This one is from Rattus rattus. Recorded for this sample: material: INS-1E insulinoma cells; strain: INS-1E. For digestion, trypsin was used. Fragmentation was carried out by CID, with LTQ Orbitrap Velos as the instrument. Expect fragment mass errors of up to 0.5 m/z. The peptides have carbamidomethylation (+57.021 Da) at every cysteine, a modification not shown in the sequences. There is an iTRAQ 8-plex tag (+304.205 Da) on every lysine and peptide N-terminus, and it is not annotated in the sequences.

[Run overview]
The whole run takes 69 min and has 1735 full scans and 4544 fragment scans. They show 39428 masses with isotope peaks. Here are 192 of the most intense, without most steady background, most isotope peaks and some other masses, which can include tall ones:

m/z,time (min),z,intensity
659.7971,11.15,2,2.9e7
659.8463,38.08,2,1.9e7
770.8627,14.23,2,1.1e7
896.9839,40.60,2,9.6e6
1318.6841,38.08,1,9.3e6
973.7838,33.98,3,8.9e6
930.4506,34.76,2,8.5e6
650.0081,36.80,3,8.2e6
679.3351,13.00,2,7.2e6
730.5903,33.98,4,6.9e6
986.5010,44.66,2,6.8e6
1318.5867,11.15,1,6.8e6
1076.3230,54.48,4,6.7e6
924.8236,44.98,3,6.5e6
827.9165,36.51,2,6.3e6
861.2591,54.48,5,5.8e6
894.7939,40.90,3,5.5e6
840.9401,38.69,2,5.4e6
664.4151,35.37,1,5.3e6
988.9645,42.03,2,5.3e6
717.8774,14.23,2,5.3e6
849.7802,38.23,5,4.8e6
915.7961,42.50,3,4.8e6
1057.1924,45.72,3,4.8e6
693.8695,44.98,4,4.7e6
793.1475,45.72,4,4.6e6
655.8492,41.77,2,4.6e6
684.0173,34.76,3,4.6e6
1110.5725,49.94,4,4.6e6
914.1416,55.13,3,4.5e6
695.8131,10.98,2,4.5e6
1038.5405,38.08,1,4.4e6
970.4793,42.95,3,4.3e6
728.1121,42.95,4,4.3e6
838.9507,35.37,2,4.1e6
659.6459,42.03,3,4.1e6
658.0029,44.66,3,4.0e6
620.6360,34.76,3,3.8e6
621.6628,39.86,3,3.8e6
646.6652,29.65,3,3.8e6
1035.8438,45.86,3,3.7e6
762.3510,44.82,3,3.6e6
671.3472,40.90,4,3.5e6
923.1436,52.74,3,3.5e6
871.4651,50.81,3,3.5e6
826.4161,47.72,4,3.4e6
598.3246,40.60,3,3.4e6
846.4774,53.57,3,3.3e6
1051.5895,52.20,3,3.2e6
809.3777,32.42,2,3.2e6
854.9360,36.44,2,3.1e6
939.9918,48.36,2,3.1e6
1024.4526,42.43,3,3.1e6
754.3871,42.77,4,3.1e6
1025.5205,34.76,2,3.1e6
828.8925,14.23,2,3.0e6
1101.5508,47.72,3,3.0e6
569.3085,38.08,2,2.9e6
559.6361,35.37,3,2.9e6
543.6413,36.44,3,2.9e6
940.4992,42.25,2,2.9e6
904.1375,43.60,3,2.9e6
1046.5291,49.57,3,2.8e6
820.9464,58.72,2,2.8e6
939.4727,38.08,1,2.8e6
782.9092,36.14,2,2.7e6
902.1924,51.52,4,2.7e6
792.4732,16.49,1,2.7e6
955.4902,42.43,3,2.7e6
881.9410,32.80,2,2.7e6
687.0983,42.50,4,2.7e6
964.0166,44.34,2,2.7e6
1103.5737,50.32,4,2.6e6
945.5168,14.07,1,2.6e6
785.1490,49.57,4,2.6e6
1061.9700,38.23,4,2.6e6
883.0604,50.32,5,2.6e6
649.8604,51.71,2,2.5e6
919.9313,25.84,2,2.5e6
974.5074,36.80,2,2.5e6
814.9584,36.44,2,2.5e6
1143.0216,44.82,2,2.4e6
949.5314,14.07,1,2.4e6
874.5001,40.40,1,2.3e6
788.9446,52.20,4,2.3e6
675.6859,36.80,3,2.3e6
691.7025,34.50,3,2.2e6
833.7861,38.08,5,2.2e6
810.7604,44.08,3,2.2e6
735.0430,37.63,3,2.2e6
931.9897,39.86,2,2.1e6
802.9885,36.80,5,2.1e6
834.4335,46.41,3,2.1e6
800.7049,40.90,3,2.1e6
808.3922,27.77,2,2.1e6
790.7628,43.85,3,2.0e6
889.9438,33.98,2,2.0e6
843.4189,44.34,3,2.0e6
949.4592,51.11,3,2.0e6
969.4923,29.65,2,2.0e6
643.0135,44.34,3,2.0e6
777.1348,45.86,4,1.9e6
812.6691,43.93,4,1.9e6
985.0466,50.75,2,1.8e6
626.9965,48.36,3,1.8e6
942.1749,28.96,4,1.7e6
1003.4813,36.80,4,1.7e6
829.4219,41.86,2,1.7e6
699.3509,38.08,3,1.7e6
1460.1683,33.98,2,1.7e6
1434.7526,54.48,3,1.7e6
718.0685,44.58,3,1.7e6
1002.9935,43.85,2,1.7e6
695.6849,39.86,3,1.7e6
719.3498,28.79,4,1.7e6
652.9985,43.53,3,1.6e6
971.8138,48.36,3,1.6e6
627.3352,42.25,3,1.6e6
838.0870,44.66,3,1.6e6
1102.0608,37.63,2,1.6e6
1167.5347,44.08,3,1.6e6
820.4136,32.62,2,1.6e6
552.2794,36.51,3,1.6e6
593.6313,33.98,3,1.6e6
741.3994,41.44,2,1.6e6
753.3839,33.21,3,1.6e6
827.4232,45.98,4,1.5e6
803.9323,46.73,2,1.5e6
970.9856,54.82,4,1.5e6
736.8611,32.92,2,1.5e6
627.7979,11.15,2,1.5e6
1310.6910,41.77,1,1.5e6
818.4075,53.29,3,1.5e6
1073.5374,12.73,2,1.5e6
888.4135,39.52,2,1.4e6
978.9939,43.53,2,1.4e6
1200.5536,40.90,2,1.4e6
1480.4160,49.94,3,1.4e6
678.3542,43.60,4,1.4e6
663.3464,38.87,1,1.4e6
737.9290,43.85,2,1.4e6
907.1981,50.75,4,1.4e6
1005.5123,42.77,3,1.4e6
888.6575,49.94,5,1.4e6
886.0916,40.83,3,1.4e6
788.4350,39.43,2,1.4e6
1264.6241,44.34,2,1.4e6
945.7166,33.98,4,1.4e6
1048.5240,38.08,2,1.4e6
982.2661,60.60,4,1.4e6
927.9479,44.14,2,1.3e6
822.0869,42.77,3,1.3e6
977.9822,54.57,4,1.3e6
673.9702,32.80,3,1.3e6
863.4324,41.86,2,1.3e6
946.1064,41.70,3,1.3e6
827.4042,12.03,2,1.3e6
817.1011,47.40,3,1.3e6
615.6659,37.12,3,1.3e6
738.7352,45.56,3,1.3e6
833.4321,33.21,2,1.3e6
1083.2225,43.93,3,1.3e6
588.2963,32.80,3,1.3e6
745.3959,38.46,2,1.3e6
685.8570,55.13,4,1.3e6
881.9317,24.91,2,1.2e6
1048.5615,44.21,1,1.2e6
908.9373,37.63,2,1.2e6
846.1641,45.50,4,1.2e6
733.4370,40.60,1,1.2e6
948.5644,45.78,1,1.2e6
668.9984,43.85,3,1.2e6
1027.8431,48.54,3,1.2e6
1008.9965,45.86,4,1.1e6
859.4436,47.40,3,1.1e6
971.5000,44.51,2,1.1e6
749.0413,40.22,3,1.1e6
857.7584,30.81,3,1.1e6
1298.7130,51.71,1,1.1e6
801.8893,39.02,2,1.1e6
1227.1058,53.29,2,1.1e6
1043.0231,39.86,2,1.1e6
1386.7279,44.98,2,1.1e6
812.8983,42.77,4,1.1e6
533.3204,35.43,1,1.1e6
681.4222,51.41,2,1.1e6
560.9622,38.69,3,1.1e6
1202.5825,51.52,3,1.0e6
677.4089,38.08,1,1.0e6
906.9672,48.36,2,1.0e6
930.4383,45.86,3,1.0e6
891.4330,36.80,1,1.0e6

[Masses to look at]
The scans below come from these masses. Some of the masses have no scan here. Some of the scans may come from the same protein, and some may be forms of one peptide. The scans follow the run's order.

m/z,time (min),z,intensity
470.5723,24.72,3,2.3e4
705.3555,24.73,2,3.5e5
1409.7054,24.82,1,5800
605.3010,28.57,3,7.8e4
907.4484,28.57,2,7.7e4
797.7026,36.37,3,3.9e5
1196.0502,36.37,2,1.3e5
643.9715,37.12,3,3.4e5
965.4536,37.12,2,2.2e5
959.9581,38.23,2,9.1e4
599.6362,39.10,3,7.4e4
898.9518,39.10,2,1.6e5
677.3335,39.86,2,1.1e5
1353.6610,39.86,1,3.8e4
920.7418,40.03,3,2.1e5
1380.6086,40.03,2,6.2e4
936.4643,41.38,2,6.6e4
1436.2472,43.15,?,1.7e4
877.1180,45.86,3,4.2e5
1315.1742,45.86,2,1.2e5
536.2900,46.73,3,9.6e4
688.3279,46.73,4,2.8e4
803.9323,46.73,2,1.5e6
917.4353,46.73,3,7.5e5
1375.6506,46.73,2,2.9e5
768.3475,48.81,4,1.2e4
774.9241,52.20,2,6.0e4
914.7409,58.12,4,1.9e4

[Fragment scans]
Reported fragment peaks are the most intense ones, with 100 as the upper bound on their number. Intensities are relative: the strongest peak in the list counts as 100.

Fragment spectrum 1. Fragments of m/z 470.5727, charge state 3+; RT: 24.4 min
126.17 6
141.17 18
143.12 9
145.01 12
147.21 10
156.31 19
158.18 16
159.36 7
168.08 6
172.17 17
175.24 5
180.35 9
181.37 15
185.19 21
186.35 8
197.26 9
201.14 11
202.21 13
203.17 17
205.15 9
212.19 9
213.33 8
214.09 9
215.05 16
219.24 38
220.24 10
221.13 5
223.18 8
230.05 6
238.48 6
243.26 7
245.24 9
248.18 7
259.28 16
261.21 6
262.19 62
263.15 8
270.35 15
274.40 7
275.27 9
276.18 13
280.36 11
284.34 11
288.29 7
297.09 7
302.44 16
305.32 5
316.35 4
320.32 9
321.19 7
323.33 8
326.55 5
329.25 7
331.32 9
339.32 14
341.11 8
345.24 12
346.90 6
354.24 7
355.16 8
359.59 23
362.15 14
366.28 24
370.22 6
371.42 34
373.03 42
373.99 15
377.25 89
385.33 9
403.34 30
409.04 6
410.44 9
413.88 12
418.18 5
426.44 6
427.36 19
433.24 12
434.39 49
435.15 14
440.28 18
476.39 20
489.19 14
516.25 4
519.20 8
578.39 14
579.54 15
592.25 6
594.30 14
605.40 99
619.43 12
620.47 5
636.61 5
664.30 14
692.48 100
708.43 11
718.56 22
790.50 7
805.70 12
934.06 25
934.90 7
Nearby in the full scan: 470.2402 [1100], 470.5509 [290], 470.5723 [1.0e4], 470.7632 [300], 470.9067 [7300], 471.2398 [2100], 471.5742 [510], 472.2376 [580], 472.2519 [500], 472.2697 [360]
Top candidate: EEEIEVDSR
Confidence in the match: 99%
Assignments: y1-NH3 158.18 | y1 175.24 | y2-NH3 245.24 | y2 262.19 | y3 377.25 | b4(2+) 403.34 | b1 434.39 | y4 476.39 | y5 605.40 | b3 692.48 | y6 718.56

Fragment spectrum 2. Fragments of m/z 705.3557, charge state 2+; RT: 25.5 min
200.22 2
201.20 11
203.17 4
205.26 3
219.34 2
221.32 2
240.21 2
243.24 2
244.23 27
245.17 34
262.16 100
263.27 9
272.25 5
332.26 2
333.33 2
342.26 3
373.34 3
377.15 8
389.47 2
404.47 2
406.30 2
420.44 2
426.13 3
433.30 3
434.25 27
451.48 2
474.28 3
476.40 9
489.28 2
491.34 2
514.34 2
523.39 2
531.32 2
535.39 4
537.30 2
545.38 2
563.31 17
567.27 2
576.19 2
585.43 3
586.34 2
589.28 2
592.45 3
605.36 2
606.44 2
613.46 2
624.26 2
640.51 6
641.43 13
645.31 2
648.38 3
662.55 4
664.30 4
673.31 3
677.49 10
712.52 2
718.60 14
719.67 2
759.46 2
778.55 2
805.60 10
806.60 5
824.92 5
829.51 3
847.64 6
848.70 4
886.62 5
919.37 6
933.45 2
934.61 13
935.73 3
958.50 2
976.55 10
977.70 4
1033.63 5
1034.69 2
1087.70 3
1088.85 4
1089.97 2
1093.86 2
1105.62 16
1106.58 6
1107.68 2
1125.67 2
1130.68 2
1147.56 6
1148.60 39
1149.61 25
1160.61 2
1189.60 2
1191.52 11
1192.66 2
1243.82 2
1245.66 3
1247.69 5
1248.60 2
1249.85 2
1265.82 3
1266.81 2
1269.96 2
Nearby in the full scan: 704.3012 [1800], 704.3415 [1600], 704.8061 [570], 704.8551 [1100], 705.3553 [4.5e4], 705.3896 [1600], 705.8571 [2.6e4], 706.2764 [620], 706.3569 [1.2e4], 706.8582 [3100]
Same neutral mass as scan 1, at another charge. Shared peaks include scan 1's b1, y2, y3, y4 and y6.
Top candidate: EEEIEVDSR
Confidence in the match: 99%
Assignments: y2-H2O 244.23 | y2-NH3 245.17 | y2 262.16 | y3 377.15 | a1 406.30 | b1 434.25 | y4 476.40 | a2 535.39 | b2-H2O 545.38 | b2 563.31 | a3 664.30 | y6 718.60 | y6 13C 719.67 | b4 805.60 | b4 13C 806.60 | y7-H2O 829.51 | y7 847.64 | y7 13C 848.70 | b5 934.61 | b5 13C 935.73 | y8-H2O 958.50 | y8 976.55 | y8 13C 977.70 | b6 1033.63 | b6 13C 1034.69 | b7-H2O 1130.68 | b7 1148.60 | b7 13C 1149.61

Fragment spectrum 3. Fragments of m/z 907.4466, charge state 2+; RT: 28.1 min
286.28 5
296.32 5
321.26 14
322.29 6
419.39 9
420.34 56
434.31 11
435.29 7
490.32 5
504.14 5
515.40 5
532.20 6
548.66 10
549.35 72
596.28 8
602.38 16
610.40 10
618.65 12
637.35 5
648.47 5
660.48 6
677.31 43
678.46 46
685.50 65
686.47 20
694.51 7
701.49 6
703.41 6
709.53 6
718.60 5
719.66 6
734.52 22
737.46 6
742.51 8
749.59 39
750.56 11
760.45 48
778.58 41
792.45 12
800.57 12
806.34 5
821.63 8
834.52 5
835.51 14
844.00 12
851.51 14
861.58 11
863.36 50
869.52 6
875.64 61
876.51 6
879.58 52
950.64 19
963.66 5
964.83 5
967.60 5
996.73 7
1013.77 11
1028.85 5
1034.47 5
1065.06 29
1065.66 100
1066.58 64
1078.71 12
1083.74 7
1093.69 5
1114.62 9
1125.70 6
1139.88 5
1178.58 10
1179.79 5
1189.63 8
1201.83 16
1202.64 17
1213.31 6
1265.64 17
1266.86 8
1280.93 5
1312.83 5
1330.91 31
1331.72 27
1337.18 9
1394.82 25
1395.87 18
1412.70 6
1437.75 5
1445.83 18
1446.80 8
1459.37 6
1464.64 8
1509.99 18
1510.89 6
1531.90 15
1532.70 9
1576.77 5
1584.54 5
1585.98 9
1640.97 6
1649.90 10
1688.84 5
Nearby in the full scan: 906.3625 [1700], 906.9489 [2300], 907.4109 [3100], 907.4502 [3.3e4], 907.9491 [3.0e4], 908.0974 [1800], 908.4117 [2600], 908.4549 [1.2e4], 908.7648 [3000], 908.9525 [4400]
Top candidate: DESTNVDM(ox)SLVQR
Confidence in the match: 99%
Assignments: y2-NH3 286.28 | b1 420.34 | y4 515.40 | b2 549.35 | y5 602.38 | a4 709.53 | b4-H2O 719.66 | b4 737.46 | y6 749.59 | y6 13C 750.56 | b5-NH3 834.52 | b5 851.51 | b6 950.64 | y8 963.66 | b7 1065.66 | b7 13C 1066.58 | y10 1178.58 | y11 1265.64 | y12 1394.82 | y12 13C 1395.87 | b10 1412.70

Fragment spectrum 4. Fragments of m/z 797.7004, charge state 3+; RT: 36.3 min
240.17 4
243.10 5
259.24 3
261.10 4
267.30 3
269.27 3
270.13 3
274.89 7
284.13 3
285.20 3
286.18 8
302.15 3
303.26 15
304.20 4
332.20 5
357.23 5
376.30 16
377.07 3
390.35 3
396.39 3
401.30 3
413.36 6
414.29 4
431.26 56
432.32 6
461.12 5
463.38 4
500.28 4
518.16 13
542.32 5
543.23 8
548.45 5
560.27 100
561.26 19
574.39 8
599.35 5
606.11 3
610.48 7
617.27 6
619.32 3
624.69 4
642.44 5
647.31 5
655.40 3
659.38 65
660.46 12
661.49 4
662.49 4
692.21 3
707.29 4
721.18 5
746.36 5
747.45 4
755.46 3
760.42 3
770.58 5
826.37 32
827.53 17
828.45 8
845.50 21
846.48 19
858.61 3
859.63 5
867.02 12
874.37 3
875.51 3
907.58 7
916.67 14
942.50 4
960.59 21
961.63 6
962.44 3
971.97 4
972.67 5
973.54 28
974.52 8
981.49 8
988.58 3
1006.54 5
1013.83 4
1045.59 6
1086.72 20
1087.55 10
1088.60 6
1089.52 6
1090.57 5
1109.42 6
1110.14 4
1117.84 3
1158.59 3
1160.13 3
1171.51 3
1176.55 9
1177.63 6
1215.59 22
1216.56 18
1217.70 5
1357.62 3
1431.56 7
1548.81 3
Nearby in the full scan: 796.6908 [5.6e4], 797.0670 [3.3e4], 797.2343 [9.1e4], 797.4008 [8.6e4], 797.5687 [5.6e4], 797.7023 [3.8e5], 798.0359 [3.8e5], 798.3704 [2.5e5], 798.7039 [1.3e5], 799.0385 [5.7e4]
Top candidate: ASM(ox)SEFLESEDGEVEQQR
Confidence in the match: 99%
Assignments: y2-NH3 286.18 | y2 303.26 | b1 376.30 | y3 431.26 | y3 13C 432.32 | b2 463.38 | y4-H2O 542.32 | y4-NH3 543.23 | y4 560.27 | y4 13C 561.26 | b3 610.48 | y5 659.38 | y5 13C 660.46 | b5 826.37 | b5 13C 827.53 | y7 845.50 | b13(2+) 867.02 | b14(2+) 916.67 | y8-H2O 942.50 | y8 960.59 | y8 13C 961.63 | b6 973.54 | b6 13C 974.52 | b7 1086.72 | b7 13C 1087.55 | y10-H2O 1158.59 | y10 1176.55 | y10 13C 1177.63 | b8 1215.59 | b8 13C 1216.56

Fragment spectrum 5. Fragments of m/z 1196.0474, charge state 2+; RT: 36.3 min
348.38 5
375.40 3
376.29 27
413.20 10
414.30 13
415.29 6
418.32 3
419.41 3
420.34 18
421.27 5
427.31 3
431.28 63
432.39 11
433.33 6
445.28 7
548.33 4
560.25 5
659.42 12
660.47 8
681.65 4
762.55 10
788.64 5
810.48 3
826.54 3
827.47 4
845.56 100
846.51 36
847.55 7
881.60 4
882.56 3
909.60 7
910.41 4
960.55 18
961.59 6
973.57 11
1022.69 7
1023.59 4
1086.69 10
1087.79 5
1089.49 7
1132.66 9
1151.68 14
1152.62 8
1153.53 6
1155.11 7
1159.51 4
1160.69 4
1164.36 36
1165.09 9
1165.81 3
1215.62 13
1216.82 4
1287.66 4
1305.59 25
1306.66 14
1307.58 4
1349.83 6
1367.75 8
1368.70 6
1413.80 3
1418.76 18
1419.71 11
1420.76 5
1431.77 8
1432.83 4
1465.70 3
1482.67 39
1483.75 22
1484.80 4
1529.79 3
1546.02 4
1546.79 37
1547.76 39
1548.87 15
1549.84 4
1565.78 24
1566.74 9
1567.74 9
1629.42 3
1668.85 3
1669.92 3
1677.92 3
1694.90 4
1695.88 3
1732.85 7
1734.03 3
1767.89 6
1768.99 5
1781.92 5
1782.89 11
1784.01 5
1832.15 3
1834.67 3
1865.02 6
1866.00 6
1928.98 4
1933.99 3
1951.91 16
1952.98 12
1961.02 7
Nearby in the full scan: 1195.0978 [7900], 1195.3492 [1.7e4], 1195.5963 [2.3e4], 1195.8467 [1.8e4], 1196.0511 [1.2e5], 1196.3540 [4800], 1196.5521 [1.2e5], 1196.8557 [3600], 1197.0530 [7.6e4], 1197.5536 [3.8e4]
The same neutral mass as scan 4, at another charge and at about the same time. The peaks in common include scan 4's b6, b7, b8, y3, y4, y5, y7 and y8.
Top candidate: ASM(ox)SEFLESEDGEVEQQR
Confidence in the match: 99%
Assignments: a1 348.38 | b1 376.29 | y3-H2O 413.20 | y3-NH3 414.30 | y3 431.28 | y3 13C 432.39 | b2-H2O 445.28 | y4 560.25 | y5 659.42 | b5 826.54 | y7-H2O 827.47 | y7 845.56 | y7 13C 846.51 | y8 960.55 | y8 13C 961.59 | b6 973.57 | b7 1086.69 | b7 13C 1087.79 | y9 1089.49 | y10-NH3 1159.51 | b8 1215.62 | b8 13C 1216.82 | y11-H2O 1287.66 | y11 1305.59 | y11 13C 1306.66 | b10-H2O 1413.80 | y12 1418.76 | y12 13C 1419.71 | b10 1431.77 | b10 13C 1432.83 | b11 1546.79 | y13-H2O 1547.76 | y13-H2O 13C 1548.87 | y13 1565.78 | y13 13C 1566.74 | y14 1694.90 | y14 13C 1695.88 | b13 1732.85 | b13 13C 1734.03 | y15 1781.92 | y16 1928.98 | b15 1961.02

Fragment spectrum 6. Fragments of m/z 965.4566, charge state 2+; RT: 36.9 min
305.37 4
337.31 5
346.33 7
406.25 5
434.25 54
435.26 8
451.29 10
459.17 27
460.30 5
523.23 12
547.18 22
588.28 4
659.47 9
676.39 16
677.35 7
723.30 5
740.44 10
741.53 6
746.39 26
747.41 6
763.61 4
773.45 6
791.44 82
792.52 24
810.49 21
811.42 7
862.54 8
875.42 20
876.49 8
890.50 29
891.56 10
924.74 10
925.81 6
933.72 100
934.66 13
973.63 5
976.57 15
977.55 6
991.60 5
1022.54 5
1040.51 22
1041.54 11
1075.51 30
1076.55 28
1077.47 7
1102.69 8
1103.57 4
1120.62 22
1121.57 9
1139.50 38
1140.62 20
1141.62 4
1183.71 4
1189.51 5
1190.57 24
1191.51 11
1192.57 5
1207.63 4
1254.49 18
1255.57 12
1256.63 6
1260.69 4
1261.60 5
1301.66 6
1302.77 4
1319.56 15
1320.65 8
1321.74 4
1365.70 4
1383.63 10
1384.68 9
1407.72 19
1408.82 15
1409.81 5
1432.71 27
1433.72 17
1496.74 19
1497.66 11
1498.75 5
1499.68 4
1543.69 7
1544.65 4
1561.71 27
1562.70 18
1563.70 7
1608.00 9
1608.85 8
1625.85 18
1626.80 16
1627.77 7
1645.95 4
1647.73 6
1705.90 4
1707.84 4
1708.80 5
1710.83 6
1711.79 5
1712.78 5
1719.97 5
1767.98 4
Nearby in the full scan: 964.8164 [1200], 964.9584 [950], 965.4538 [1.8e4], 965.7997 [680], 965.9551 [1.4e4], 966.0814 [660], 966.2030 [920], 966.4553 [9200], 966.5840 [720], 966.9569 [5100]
Top candidate: ELEDVTESAESM(ox)NR
Confidence in the match: 99%
Assignments: a1 406.25 | b1 434.25 | b1 13C 435.26 | y4 523.23 | b3 676.39 | b3 13C 677.35 | y6 723.30 | b4-H2O 773.45 | b4 791.44 | b4 13C 792.52 | y7 810.49 | y7 13C 811.42 | a5 862.54 | b5 890.50 | b5 13C 891.56 | b6-H2O 973.63 | b6 991.60 | y9-H2O 1022.54 | y9 1040.51 | y9 13C 1041.54 | b7 1120.62 | y10 1139.50 | y10 13C 1140.62 | b8 1207.63 | y11 1254.49 | y11 13C 1255.57 | b9-H2O 1260.69 | b9-NH3 1261.60 | y12-H2O 1365.70 | y12 1383.63 | y12 13C 1384.68 | b10 1407.72 | b10 13C 1408.82 | y13 1496.74 | y13 13C 1497.66

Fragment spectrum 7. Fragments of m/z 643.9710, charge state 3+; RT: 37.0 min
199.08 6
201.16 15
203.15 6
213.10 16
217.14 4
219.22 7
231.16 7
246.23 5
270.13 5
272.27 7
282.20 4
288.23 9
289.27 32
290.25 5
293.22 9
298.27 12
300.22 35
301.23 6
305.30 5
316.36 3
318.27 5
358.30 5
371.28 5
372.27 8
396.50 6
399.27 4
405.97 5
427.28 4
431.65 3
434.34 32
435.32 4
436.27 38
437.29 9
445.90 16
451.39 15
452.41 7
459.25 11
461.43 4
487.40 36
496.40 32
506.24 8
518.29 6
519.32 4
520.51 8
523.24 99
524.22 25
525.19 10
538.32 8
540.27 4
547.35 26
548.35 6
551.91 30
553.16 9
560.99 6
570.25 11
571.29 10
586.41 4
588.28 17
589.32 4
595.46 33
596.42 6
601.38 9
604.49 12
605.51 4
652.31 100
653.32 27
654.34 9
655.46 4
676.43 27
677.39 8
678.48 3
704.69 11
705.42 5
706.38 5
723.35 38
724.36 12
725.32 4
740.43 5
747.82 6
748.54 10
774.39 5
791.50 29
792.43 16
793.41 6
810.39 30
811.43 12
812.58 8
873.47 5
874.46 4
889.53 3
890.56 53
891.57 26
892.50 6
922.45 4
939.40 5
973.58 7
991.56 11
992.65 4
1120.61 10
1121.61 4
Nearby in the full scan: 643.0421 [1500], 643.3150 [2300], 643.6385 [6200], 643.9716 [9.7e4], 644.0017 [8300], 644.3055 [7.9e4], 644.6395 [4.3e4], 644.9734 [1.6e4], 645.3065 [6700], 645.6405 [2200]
Same neutral mass as scan 6, in a different charge state and at about the same time. The peaks in common include that scan's b3, b4, b5, b6, b7, y4, y6 and y7.
Top candidate: ELEDVTESAESM(ox)NR
Confidence in the match: 99%
Assignments: y2 289.27 | b1 434.34 | b1 13C 435.32 | y3 436.27 | y3 13C 437.29 | b5(2+) 445.90 | b6(2+) 496.40 | y4-NH3 506.24 | y4 523.24 | y4 13C 524.22 | b2 547.35 | b2 13C 548.35 | b7-H2O(2+) 551.91 | y10(2+) 570.25 | b8-H2O(2+) 595.46 | b8(2+) 604.49 | y5 652.31 | y5 13C 653.32 | b3 676.43 | b3 13C 677.39 | b10(2+) 704.69 | y6 723.35 | y6 13C 724.36 | b4 791.50 | b4 13C 792.43 | y7 810.39 | y7 13C 811.43 | b5 890.56 | b5 13C 891.57 | y8 939.40 | b6-H2O 973.58 | b6 991.56 | b6 13C 992.65 | b7 1120.61 | b7 13C 1121.61

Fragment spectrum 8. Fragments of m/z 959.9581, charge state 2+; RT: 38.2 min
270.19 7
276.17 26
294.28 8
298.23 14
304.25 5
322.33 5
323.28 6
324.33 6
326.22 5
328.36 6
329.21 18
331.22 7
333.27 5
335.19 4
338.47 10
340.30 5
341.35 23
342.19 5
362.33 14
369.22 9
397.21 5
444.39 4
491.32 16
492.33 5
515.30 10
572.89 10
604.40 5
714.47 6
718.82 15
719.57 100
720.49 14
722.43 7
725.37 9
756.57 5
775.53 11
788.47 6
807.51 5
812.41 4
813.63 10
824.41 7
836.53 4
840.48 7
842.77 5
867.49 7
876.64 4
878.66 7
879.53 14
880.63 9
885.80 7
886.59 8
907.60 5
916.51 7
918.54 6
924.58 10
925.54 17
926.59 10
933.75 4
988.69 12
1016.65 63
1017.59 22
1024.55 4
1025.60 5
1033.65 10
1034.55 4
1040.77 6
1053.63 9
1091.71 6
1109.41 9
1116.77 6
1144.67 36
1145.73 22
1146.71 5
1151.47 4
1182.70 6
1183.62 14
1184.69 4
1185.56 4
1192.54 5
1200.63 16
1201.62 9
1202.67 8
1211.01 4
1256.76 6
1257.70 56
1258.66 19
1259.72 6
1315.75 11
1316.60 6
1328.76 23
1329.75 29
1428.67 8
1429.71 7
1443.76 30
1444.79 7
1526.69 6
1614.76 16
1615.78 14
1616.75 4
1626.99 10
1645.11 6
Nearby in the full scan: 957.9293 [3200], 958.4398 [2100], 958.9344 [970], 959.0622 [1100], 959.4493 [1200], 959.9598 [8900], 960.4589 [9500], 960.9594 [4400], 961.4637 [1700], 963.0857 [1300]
Top candidate: GELDCHQLADSLQE
Confidence in the match: 99%
Assignments: y2 276.17 | b1 362.33 | b2 491.32 | b2 13C 492.33 | b7(2+) 572.89 | b3 604.40 | b4 719.57 | b4 13C 720.49 | y7 775.53 | b5 879.53 | b5 13C 880.63 | b13(2+) or y8-NH3 886.59 | b6 1016.65 | b6 13C 1017.59 | b7 1144.67 | b7 13C 1145.73 | y10-H2O 1182.70 | y10-NH3 1183.62 | y10-NH3 13C 1184.69 | y10 1200.63 | y10 13C 1201.62 | b8 1257.70 | b8 13C 1258.66 | y11 1315.75 | y11 13C 1316.60 | b9 1328.76 | y12 1428.67 | y12 13C 1429.71 | b10 1443.76 | b10 13C 1444.79

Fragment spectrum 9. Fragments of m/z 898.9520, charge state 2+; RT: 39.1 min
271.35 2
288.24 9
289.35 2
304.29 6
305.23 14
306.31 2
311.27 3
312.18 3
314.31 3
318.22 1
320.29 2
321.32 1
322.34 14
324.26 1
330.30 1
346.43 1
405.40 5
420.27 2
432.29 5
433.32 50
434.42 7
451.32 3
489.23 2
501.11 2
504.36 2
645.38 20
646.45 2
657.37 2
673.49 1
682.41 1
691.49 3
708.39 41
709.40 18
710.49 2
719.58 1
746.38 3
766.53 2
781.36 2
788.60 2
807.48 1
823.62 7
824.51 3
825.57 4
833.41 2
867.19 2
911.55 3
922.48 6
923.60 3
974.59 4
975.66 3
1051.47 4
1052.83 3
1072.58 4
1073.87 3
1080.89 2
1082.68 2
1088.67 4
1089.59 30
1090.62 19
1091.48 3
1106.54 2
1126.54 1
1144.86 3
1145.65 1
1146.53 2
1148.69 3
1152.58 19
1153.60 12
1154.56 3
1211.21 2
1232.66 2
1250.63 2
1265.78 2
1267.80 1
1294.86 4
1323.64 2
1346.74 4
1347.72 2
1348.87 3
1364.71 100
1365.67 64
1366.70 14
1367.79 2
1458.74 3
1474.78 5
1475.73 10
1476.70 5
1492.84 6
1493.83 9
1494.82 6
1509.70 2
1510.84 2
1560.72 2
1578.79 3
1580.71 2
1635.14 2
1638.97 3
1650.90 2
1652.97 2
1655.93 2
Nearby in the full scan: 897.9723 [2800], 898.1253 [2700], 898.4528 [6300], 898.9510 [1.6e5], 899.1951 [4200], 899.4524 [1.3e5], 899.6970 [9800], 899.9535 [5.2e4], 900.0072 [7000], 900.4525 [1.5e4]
Top candidate: QPDTEVDGFSELR
Confidence in the match: 99%
Assignments: y2 288.24 | a1 405.40 | b1 433.32 | b1 13C 434.42 | b3 645.38 | b3 13C 646.45 | y6 708.39 | y6 13C 709.40 | b4 746.38 | y8 922.48 | y8 13C 923.60 | b6 974.59 | b6 13C 975.66 | y9 1051.47 | b7-NH3 1072.58 | b7 1089.59 | b7 13C 1090.62 | b8 1146.53 | y10 1152.58 | y10 13C 1153.60 | y11-NH3 1250.63 | y12-H2O 1346.74 | y12 1364.71 | y12 13C 1365.67 | b11-NH3 1492.84 | b11 1509.70 | b11 13C 1510.84

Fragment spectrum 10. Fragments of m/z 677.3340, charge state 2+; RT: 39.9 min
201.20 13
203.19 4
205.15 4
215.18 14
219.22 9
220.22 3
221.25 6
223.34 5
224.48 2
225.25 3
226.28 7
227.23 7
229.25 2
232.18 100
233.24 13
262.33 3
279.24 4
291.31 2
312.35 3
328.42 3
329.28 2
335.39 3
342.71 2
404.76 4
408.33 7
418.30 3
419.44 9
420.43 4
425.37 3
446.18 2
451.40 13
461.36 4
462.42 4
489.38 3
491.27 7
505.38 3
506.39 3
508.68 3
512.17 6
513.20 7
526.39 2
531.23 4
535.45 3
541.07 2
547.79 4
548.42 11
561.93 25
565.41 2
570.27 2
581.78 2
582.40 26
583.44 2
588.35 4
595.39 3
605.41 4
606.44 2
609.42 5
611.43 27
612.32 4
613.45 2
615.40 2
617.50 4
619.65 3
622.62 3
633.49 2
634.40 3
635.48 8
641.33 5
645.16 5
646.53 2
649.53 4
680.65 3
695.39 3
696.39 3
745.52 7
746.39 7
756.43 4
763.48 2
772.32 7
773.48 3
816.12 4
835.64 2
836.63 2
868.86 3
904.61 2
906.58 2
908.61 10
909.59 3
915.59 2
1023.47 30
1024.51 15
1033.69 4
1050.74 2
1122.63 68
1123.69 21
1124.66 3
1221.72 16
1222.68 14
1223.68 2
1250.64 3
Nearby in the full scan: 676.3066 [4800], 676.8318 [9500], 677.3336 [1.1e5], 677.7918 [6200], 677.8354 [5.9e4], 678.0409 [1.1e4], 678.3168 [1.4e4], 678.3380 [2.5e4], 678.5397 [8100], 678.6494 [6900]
Top candidate: NYYYDVVN
Confidence in the match: 99%
Assignments: y2-NH3 215.18 | y2 232.18 | b1 419.44 | b2-NH3 565.41 | b2 582.40 | b2 13C 583.44 | y5 609.42 | b3 745.52 | b4 908.61 | b4 13C 909.59 | b5 1023.47 | b5 13C 1024.51 | b6 1122.63 | b6 13C 1123.69 | b7 1221.72 | b7 13C 1222.68

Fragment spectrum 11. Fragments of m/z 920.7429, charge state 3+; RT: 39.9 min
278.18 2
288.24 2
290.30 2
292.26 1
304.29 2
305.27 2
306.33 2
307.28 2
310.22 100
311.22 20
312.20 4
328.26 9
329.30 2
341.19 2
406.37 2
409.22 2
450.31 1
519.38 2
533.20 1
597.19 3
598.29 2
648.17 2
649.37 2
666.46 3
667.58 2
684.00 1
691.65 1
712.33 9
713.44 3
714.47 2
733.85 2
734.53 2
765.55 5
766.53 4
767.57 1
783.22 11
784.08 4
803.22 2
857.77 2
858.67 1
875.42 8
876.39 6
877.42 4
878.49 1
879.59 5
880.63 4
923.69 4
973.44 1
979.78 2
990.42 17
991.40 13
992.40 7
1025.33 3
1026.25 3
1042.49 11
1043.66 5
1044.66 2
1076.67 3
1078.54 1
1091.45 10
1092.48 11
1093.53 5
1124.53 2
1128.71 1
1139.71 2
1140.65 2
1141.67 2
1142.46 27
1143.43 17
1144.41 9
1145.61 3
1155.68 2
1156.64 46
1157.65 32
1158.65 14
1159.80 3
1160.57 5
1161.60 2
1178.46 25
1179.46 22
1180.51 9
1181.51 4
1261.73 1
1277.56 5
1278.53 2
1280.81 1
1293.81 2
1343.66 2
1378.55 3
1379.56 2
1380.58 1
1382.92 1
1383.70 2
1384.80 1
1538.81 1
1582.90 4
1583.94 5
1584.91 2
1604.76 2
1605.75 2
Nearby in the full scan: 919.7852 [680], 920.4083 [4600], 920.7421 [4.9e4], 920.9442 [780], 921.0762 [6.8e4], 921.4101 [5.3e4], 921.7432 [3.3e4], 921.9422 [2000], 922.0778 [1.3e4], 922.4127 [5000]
Top candidate: TIM(ox)VNYNPETVSTDYDM(ox)CDR
Confidence in the match: 99%
Assignments: y2 290.30 | b1 406.37 | b2 519.38 | y4 597.19 | y4 13C 598.29 | b3 666.46 | y5 712.33 | y5 13C 713.44 | b4 765.55 | b11-H2O(2+) 783.22 | y6 875.42 | b5 879.59 | b5 13C 880.63 | y7 990.42 | y7 13C 991.40 | b6 1042.49 | b6 13C 1043.66 | y8 1091.45 | b7 1156.64 | b7 13C 1157.65 | y9 1178.46 | y9 13C 1179.46 | y10 1277.56 | y10 13C 1278.53 | b19(2+) 1293.81 | y11 1378.55 | y11 13C 1379.56 | b11 1582.90

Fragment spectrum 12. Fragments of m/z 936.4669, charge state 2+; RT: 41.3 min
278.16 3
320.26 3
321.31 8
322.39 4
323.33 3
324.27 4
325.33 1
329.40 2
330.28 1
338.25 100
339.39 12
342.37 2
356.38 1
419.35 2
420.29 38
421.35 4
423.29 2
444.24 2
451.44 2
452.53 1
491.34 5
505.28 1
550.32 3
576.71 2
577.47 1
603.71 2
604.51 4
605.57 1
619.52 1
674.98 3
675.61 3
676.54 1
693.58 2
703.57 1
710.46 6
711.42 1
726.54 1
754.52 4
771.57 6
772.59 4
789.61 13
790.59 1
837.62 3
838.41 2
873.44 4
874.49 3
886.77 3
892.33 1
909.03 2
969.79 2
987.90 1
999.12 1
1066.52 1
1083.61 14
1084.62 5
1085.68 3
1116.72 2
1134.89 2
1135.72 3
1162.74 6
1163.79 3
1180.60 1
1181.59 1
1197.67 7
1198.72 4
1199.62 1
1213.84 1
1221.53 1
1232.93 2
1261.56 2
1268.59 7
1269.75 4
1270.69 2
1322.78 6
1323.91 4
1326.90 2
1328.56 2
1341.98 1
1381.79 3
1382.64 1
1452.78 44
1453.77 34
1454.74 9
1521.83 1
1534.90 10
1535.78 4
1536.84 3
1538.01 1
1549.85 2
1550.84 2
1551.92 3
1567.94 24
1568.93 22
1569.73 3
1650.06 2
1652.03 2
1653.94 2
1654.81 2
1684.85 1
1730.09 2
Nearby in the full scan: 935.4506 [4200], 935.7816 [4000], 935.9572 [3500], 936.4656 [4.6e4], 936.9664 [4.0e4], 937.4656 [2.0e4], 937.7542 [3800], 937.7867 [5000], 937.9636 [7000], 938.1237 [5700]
Top candidate: N(deam)ALANPLYCPDYR
Confidence in the match: 98%
Assignments: y2-H2O 320.26 | y2-NH3 321.31 | y2 338.25 | b1 420.29 | b1 13C 421.35 | b2 491.34 | y4 550.32 | b3 604.51 | b3 13C 605.57 | b4 675.61 | b4 13C 676.54 | y5 710.46 | y5 13C 711.42 | b5-H2O 771.57 | b5 789.61 | b5 13C 790.59 | y6 873.44 | y8 1083.61 | y8 13C 1084.62 | b8 1162.74 | b8 13C 1163.79 | y9 1197.67 | y9 13C 1198.72 | y10 1268.59 | y10 13C 1269.75 | b9 1322.78 | b9 13C 1323.91 | y11 1381.79 | y11 13C 1382.64 | y12 1452.78 | y12 13C 1453.77 | b11 1534.90 | b11 13C 1535.78

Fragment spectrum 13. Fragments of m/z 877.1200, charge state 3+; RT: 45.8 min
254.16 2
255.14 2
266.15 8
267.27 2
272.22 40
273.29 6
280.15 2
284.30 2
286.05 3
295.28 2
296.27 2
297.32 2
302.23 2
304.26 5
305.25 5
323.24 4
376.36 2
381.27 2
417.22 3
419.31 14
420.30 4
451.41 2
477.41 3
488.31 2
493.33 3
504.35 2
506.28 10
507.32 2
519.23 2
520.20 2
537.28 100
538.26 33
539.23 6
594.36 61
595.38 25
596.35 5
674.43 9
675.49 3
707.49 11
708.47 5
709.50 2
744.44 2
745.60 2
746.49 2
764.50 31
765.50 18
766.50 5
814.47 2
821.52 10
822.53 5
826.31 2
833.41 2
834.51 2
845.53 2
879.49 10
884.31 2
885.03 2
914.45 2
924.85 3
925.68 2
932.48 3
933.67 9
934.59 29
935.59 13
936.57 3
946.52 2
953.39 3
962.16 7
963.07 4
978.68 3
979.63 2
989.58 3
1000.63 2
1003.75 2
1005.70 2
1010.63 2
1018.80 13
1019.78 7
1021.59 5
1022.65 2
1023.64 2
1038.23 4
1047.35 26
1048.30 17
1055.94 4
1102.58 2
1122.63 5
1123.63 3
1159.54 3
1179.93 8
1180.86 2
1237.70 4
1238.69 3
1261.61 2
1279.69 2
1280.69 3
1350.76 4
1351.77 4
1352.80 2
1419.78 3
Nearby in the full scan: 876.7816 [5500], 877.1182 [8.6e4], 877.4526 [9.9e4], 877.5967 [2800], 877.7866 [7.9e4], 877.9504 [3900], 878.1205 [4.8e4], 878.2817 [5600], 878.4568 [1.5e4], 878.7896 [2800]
Top candidate: NSPAFLSTDLGDEDVGLGPPAPR
Confidence in the match: 99%
Assignments: y2 272.22 | b1 419.31 | b1 13C 420.30 | b2 506.28 | b2 13C 507.32 | y5 537.28 | y5 13C 538.26 | y6 594.36 | y6 13C 595.38 | b4 674.43 | b4 13C 675.49 | y7 707.49 | y7 13C 708.47 | y8 764.50 | y8 13C 765.50 | b5 821.52 | b5 13C 822.53 | b15(2+) 933.67 | b6 934.59 | b6 13C 935.59 | b16(2+) 962.16 | b17(2+) 1018.80 | b7 1021.59 | b7 13C 1022.65 | b18(2+) 1047.35 | b8 1122.63 | b8 13C 1123.63 | b9 1237.70 | b9 13C 1238.69 | y13 1279.69 | b10 1350.76 | b10 13C 1351.77

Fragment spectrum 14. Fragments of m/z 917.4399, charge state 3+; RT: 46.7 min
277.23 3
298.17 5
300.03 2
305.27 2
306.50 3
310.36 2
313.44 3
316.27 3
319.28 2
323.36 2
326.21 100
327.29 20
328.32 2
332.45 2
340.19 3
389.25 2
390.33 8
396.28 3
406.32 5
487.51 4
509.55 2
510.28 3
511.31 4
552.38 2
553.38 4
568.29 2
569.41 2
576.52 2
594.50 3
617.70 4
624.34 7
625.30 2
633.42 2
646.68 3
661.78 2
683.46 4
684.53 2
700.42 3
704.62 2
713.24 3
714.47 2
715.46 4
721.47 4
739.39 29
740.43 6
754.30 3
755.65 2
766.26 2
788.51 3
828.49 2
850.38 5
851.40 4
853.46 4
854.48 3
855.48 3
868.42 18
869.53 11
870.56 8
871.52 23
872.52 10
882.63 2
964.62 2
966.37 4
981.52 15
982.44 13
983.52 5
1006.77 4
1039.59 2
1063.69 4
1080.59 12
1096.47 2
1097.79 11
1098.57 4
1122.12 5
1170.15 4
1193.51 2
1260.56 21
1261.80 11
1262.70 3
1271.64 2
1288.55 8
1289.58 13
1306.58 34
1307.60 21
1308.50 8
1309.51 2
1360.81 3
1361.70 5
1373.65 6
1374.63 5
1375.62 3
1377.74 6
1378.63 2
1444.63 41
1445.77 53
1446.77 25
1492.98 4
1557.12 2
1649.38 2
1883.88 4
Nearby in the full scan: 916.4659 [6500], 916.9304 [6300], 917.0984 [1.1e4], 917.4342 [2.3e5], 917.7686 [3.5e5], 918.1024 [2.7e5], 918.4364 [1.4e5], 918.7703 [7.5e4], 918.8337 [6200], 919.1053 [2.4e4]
Top candidate: TFCGTPEYLAPEVLEDNDYGR
Confidence in the match: 90%
Assignments: b1 406.32 | y4 510.28 | b2 553.38 | y5 624.34 | y5 13C 625.30 | y6-H2O 721.47 | y6 739.39 | y6 13C 740.43 | y7-H2O 850.38 | b5-H2O 853.46 | y7 868.42 | y7 13C 869.53 | b5 871.52 | b5 13C 872.52 | y8 981.52 | b15(2+) 1006.77 | y9 1080.59 | b7 1097.79 | b8 or b19(2+) 1260.56 | y11-NH3 1289.58 | y11 1306.58 | y11 13C 1307.60 | b9 1373.65 | b9 13C 1374.63 | y12 1377.74 | y12 13C 1378.63 | b10 1444.63

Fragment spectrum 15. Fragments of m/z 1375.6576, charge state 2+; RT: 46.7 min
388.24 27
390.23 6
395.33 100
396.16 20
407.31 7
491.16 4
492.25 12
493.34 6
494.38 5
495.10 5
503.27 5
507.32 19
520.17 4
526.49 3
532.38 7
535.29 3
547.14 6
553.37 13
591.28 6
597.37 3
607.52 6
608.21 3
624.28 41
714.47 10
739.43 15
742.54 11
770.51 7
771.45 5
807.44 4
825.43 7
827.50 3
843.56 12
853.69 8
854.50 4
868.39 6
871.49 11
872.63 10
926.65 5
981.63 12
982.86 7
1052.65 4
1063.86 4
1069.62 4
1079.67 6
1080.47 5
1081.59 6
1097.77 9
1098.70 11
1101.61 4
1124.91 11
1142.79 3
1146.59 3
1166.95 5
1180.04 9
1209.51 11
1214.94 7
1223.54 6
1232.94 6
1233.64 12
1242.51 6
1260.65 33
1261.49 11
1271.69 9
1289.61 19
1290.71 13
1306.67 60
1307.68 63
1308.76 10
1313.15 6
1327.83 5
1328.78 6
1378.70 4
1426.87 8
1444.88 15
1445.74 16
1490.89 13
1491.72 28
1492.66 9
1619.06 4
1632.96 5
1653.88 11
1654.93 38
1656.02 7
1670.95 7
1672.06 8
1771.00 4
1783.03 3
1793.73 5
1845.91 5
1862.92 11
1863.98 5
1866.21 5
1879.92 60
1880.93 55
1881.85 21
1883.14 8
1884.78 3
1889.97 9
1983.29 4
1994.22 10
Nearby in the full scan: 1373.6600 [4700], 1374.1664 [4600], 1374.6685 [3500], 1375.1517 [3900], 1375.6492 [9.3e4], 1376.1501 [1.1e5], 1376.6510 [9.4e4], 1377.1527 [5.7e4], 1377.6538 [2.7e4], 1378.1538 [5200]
Same neutral mass as scan 14, in a different charge state and at about the same time. Shared peaks include scan 14's b5, b7, b10, y5, y6, y7, y8 and y11.
Top candidate: TFCGTPEYLAPEVLEDNDYGR
Confidence in the match: 90%
Assignments: y3 395.33 | y3 13C 396.16 | y4-H2O 492.25 | b2 553.37 | y5 624.28 | y6 739.43 | a4 742.54 | b4 770.51 | y14(2+) 827.50 | a5 843.56 | y7 868.39 | b5 871.49 | y8 981.63 | a7 1069.62 | b7-H2O 1079.67 | b7 1097.77 | y10 1209.51 | b8 1260.65 | b8 13C 1261.49 | y11-NH3 1289.61 | y11-NH3 13C 1290.71 | y11 1306.67 | b10-H2O 1426.87 | b10 1444.88 | b10 13C 1445.74 | y13 1490.89 | y14 1653.88 | b12 1670.95 | b12 13C 1672.06 | y15 1783.03 | y16-NH3 1862.92 | y16-NH3 13C 1863.98 | y16 1879.92 | y16 13C 1880.93 | b14 1883.14 | b15-H2O 1994.22

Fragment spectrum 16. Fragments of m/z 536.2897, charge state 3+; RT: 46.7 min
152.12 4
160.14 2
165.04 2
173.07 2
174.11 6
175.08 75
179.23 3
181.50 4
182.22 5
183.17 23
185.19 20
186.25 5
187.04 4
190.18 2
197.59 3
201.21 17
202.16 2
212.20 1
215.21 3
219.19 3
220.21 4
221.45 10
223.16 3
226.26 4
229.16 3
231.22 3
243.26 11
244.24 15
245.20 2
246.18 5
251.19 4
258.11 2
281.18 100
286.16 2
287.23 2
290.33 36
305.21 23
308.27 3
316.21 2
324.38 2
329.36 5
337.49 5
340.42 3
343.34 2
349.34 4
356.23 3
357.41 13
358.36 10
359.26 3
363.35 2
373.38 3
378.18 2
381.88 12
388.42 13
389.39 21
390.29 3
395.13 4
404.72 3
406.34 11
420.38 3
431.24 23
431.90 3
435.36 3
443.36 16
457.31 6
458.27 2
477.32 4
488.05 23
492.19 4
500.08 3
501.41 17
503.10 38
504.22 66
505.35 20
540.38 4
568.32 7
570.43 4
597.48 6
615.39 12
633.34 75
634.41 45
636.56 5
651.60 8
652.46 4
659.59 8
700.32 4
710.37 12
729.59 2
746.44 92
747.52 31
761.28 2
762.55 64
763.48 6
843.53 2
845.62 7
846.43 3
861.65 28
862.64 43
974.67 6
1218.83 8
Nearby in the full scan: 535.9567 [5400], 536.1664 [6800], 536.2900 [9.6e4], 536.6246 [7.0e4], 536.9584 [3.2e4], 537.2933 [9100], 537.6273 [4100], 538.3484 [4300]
Top candidate: TLDQVLEDVDR
Confidence in the match: 99%
Assignments: y1 175.08 | y2 290.33 | b4(2+) 381.88 | y3 389.39 | y3 13C 390.29 | b1 406.34 | b5(2+) 431.24 | b6(2+) 488.05 | b2-H2O 501.41 | y4 504.22 | y4 13C 505.35 | y5-H2O 615.39 | y5 633.34 | b9(2+) 659.59 | y6 746.44 | y6 13C 747.52 | b4 762.55 | b4 13C 763.48 | y7 845.62 | y7 13C 846.43 | b5 861.65 | b6 974.67 | b8 1218.83

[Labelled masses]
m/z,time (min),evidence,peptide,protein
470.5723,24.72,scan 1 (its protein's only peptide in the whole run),EEEIEVDSR,Nolc1 (rests on one peptide)
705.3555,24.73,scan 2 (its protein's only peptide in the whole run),EEEIEVDSR,Nolc1 (rests on one peptide)
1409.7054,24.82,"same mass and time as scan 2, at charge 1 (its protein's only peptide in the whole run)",EEEIEVDSR,Nolc1 (rests on one peptide)
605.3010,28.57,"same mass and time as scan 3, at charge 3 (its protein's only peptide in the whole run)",DESTNVDM(ox)SLVQR,Anxa11 (rests on one peptide)
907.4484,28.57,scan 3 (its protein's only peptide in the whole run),DESTNVDM(ox)SLVQR,Anxa11 (rests on one peptide)
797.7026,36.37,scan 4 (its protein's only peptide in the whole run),ASM(ox)SEFLESEDGEVEQQR,Suz12 (rests on one peptide)
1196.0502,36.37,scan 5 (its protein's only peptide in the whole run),ASM(ox)SEFLESEDGEVEQQR,Suz12 (rests on one peptide)
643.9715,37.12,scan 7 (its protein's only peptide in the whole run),ELEDVTESAESM(ox)NR,Myh14 (rests on one peptide)
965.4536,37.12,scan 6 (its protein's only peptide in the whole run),ELEDVTESAESM(ox)NR,Myh14 (rests on one peptide)
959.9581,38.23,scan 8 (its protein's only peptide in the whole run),GELDCHQLADSLQE,Igfbp4 (rests on one peptide)
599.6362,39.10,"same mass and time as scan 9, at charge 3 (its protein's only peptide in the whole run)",QPDTEVDGFSELR,Parp1 (rests on one peptide)
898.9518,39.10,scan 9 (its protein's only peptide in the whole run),QPDTEVDGFSELR,Parp1 (rests on one peptide)
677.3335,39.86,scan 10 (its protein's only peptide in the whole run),NYYYDVVN,Syk (rests on one peptide)
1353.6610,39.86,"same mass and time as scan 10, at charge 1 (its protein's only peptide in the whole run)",NYYYDVVN,Syk (rests on one peptide)
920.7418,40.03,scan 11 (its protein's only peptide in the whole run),TIM(ox)VNYNPETVSTDYDM(ox)CDR,Cad (rests on one peptide)
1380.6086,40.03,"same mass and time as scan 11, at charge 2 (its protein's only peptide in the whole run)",TIM(ox)VNYNPETVSTDYDM(ox)CDR,Cad (rests on one peptide)
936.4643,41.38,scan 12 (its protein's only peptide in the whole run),N(deam)ALANPLYCPDYR,Uqcrc2 (rests on one peptide)
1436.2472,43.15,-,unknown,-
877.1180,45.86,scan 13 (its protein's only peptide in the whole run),NSPAFLSTDLGDEDVGLGPPAPR,Shank2 (or a close relative) (rests on one peptide)
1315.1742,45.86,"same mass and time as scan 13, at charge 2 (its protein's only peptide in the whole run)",NSPAFLSTDLGDEDVGLGPPAPR,Shank2 (or a close relative) (rests on one peptide)
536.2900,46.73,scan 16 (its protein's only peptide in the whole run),TLDQVLEDVDR,Mtx2 (rests on one peptide)
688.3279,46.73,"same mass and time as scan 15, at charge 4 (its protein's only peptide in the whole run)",TFCGTPEYLAPEVLEDNDYGR,Akt2 (or a close relative) (rests on one peptide)
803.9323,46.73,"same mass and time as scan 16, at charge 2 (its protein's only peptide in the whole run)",TLDQVLEDVDR,Mtx2 (rests on one peptide)
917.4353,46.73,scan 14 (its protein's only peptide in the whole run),TFCGTPEYLAPEVLEDNDYGR,Akt2 (or a close relative) (rests on one peptide)
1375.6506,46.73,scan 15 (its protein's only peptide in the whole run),TFCGTPEYLAPEVLEDNDYGR,Akt2 (or a close relative) (rests on one peptide)
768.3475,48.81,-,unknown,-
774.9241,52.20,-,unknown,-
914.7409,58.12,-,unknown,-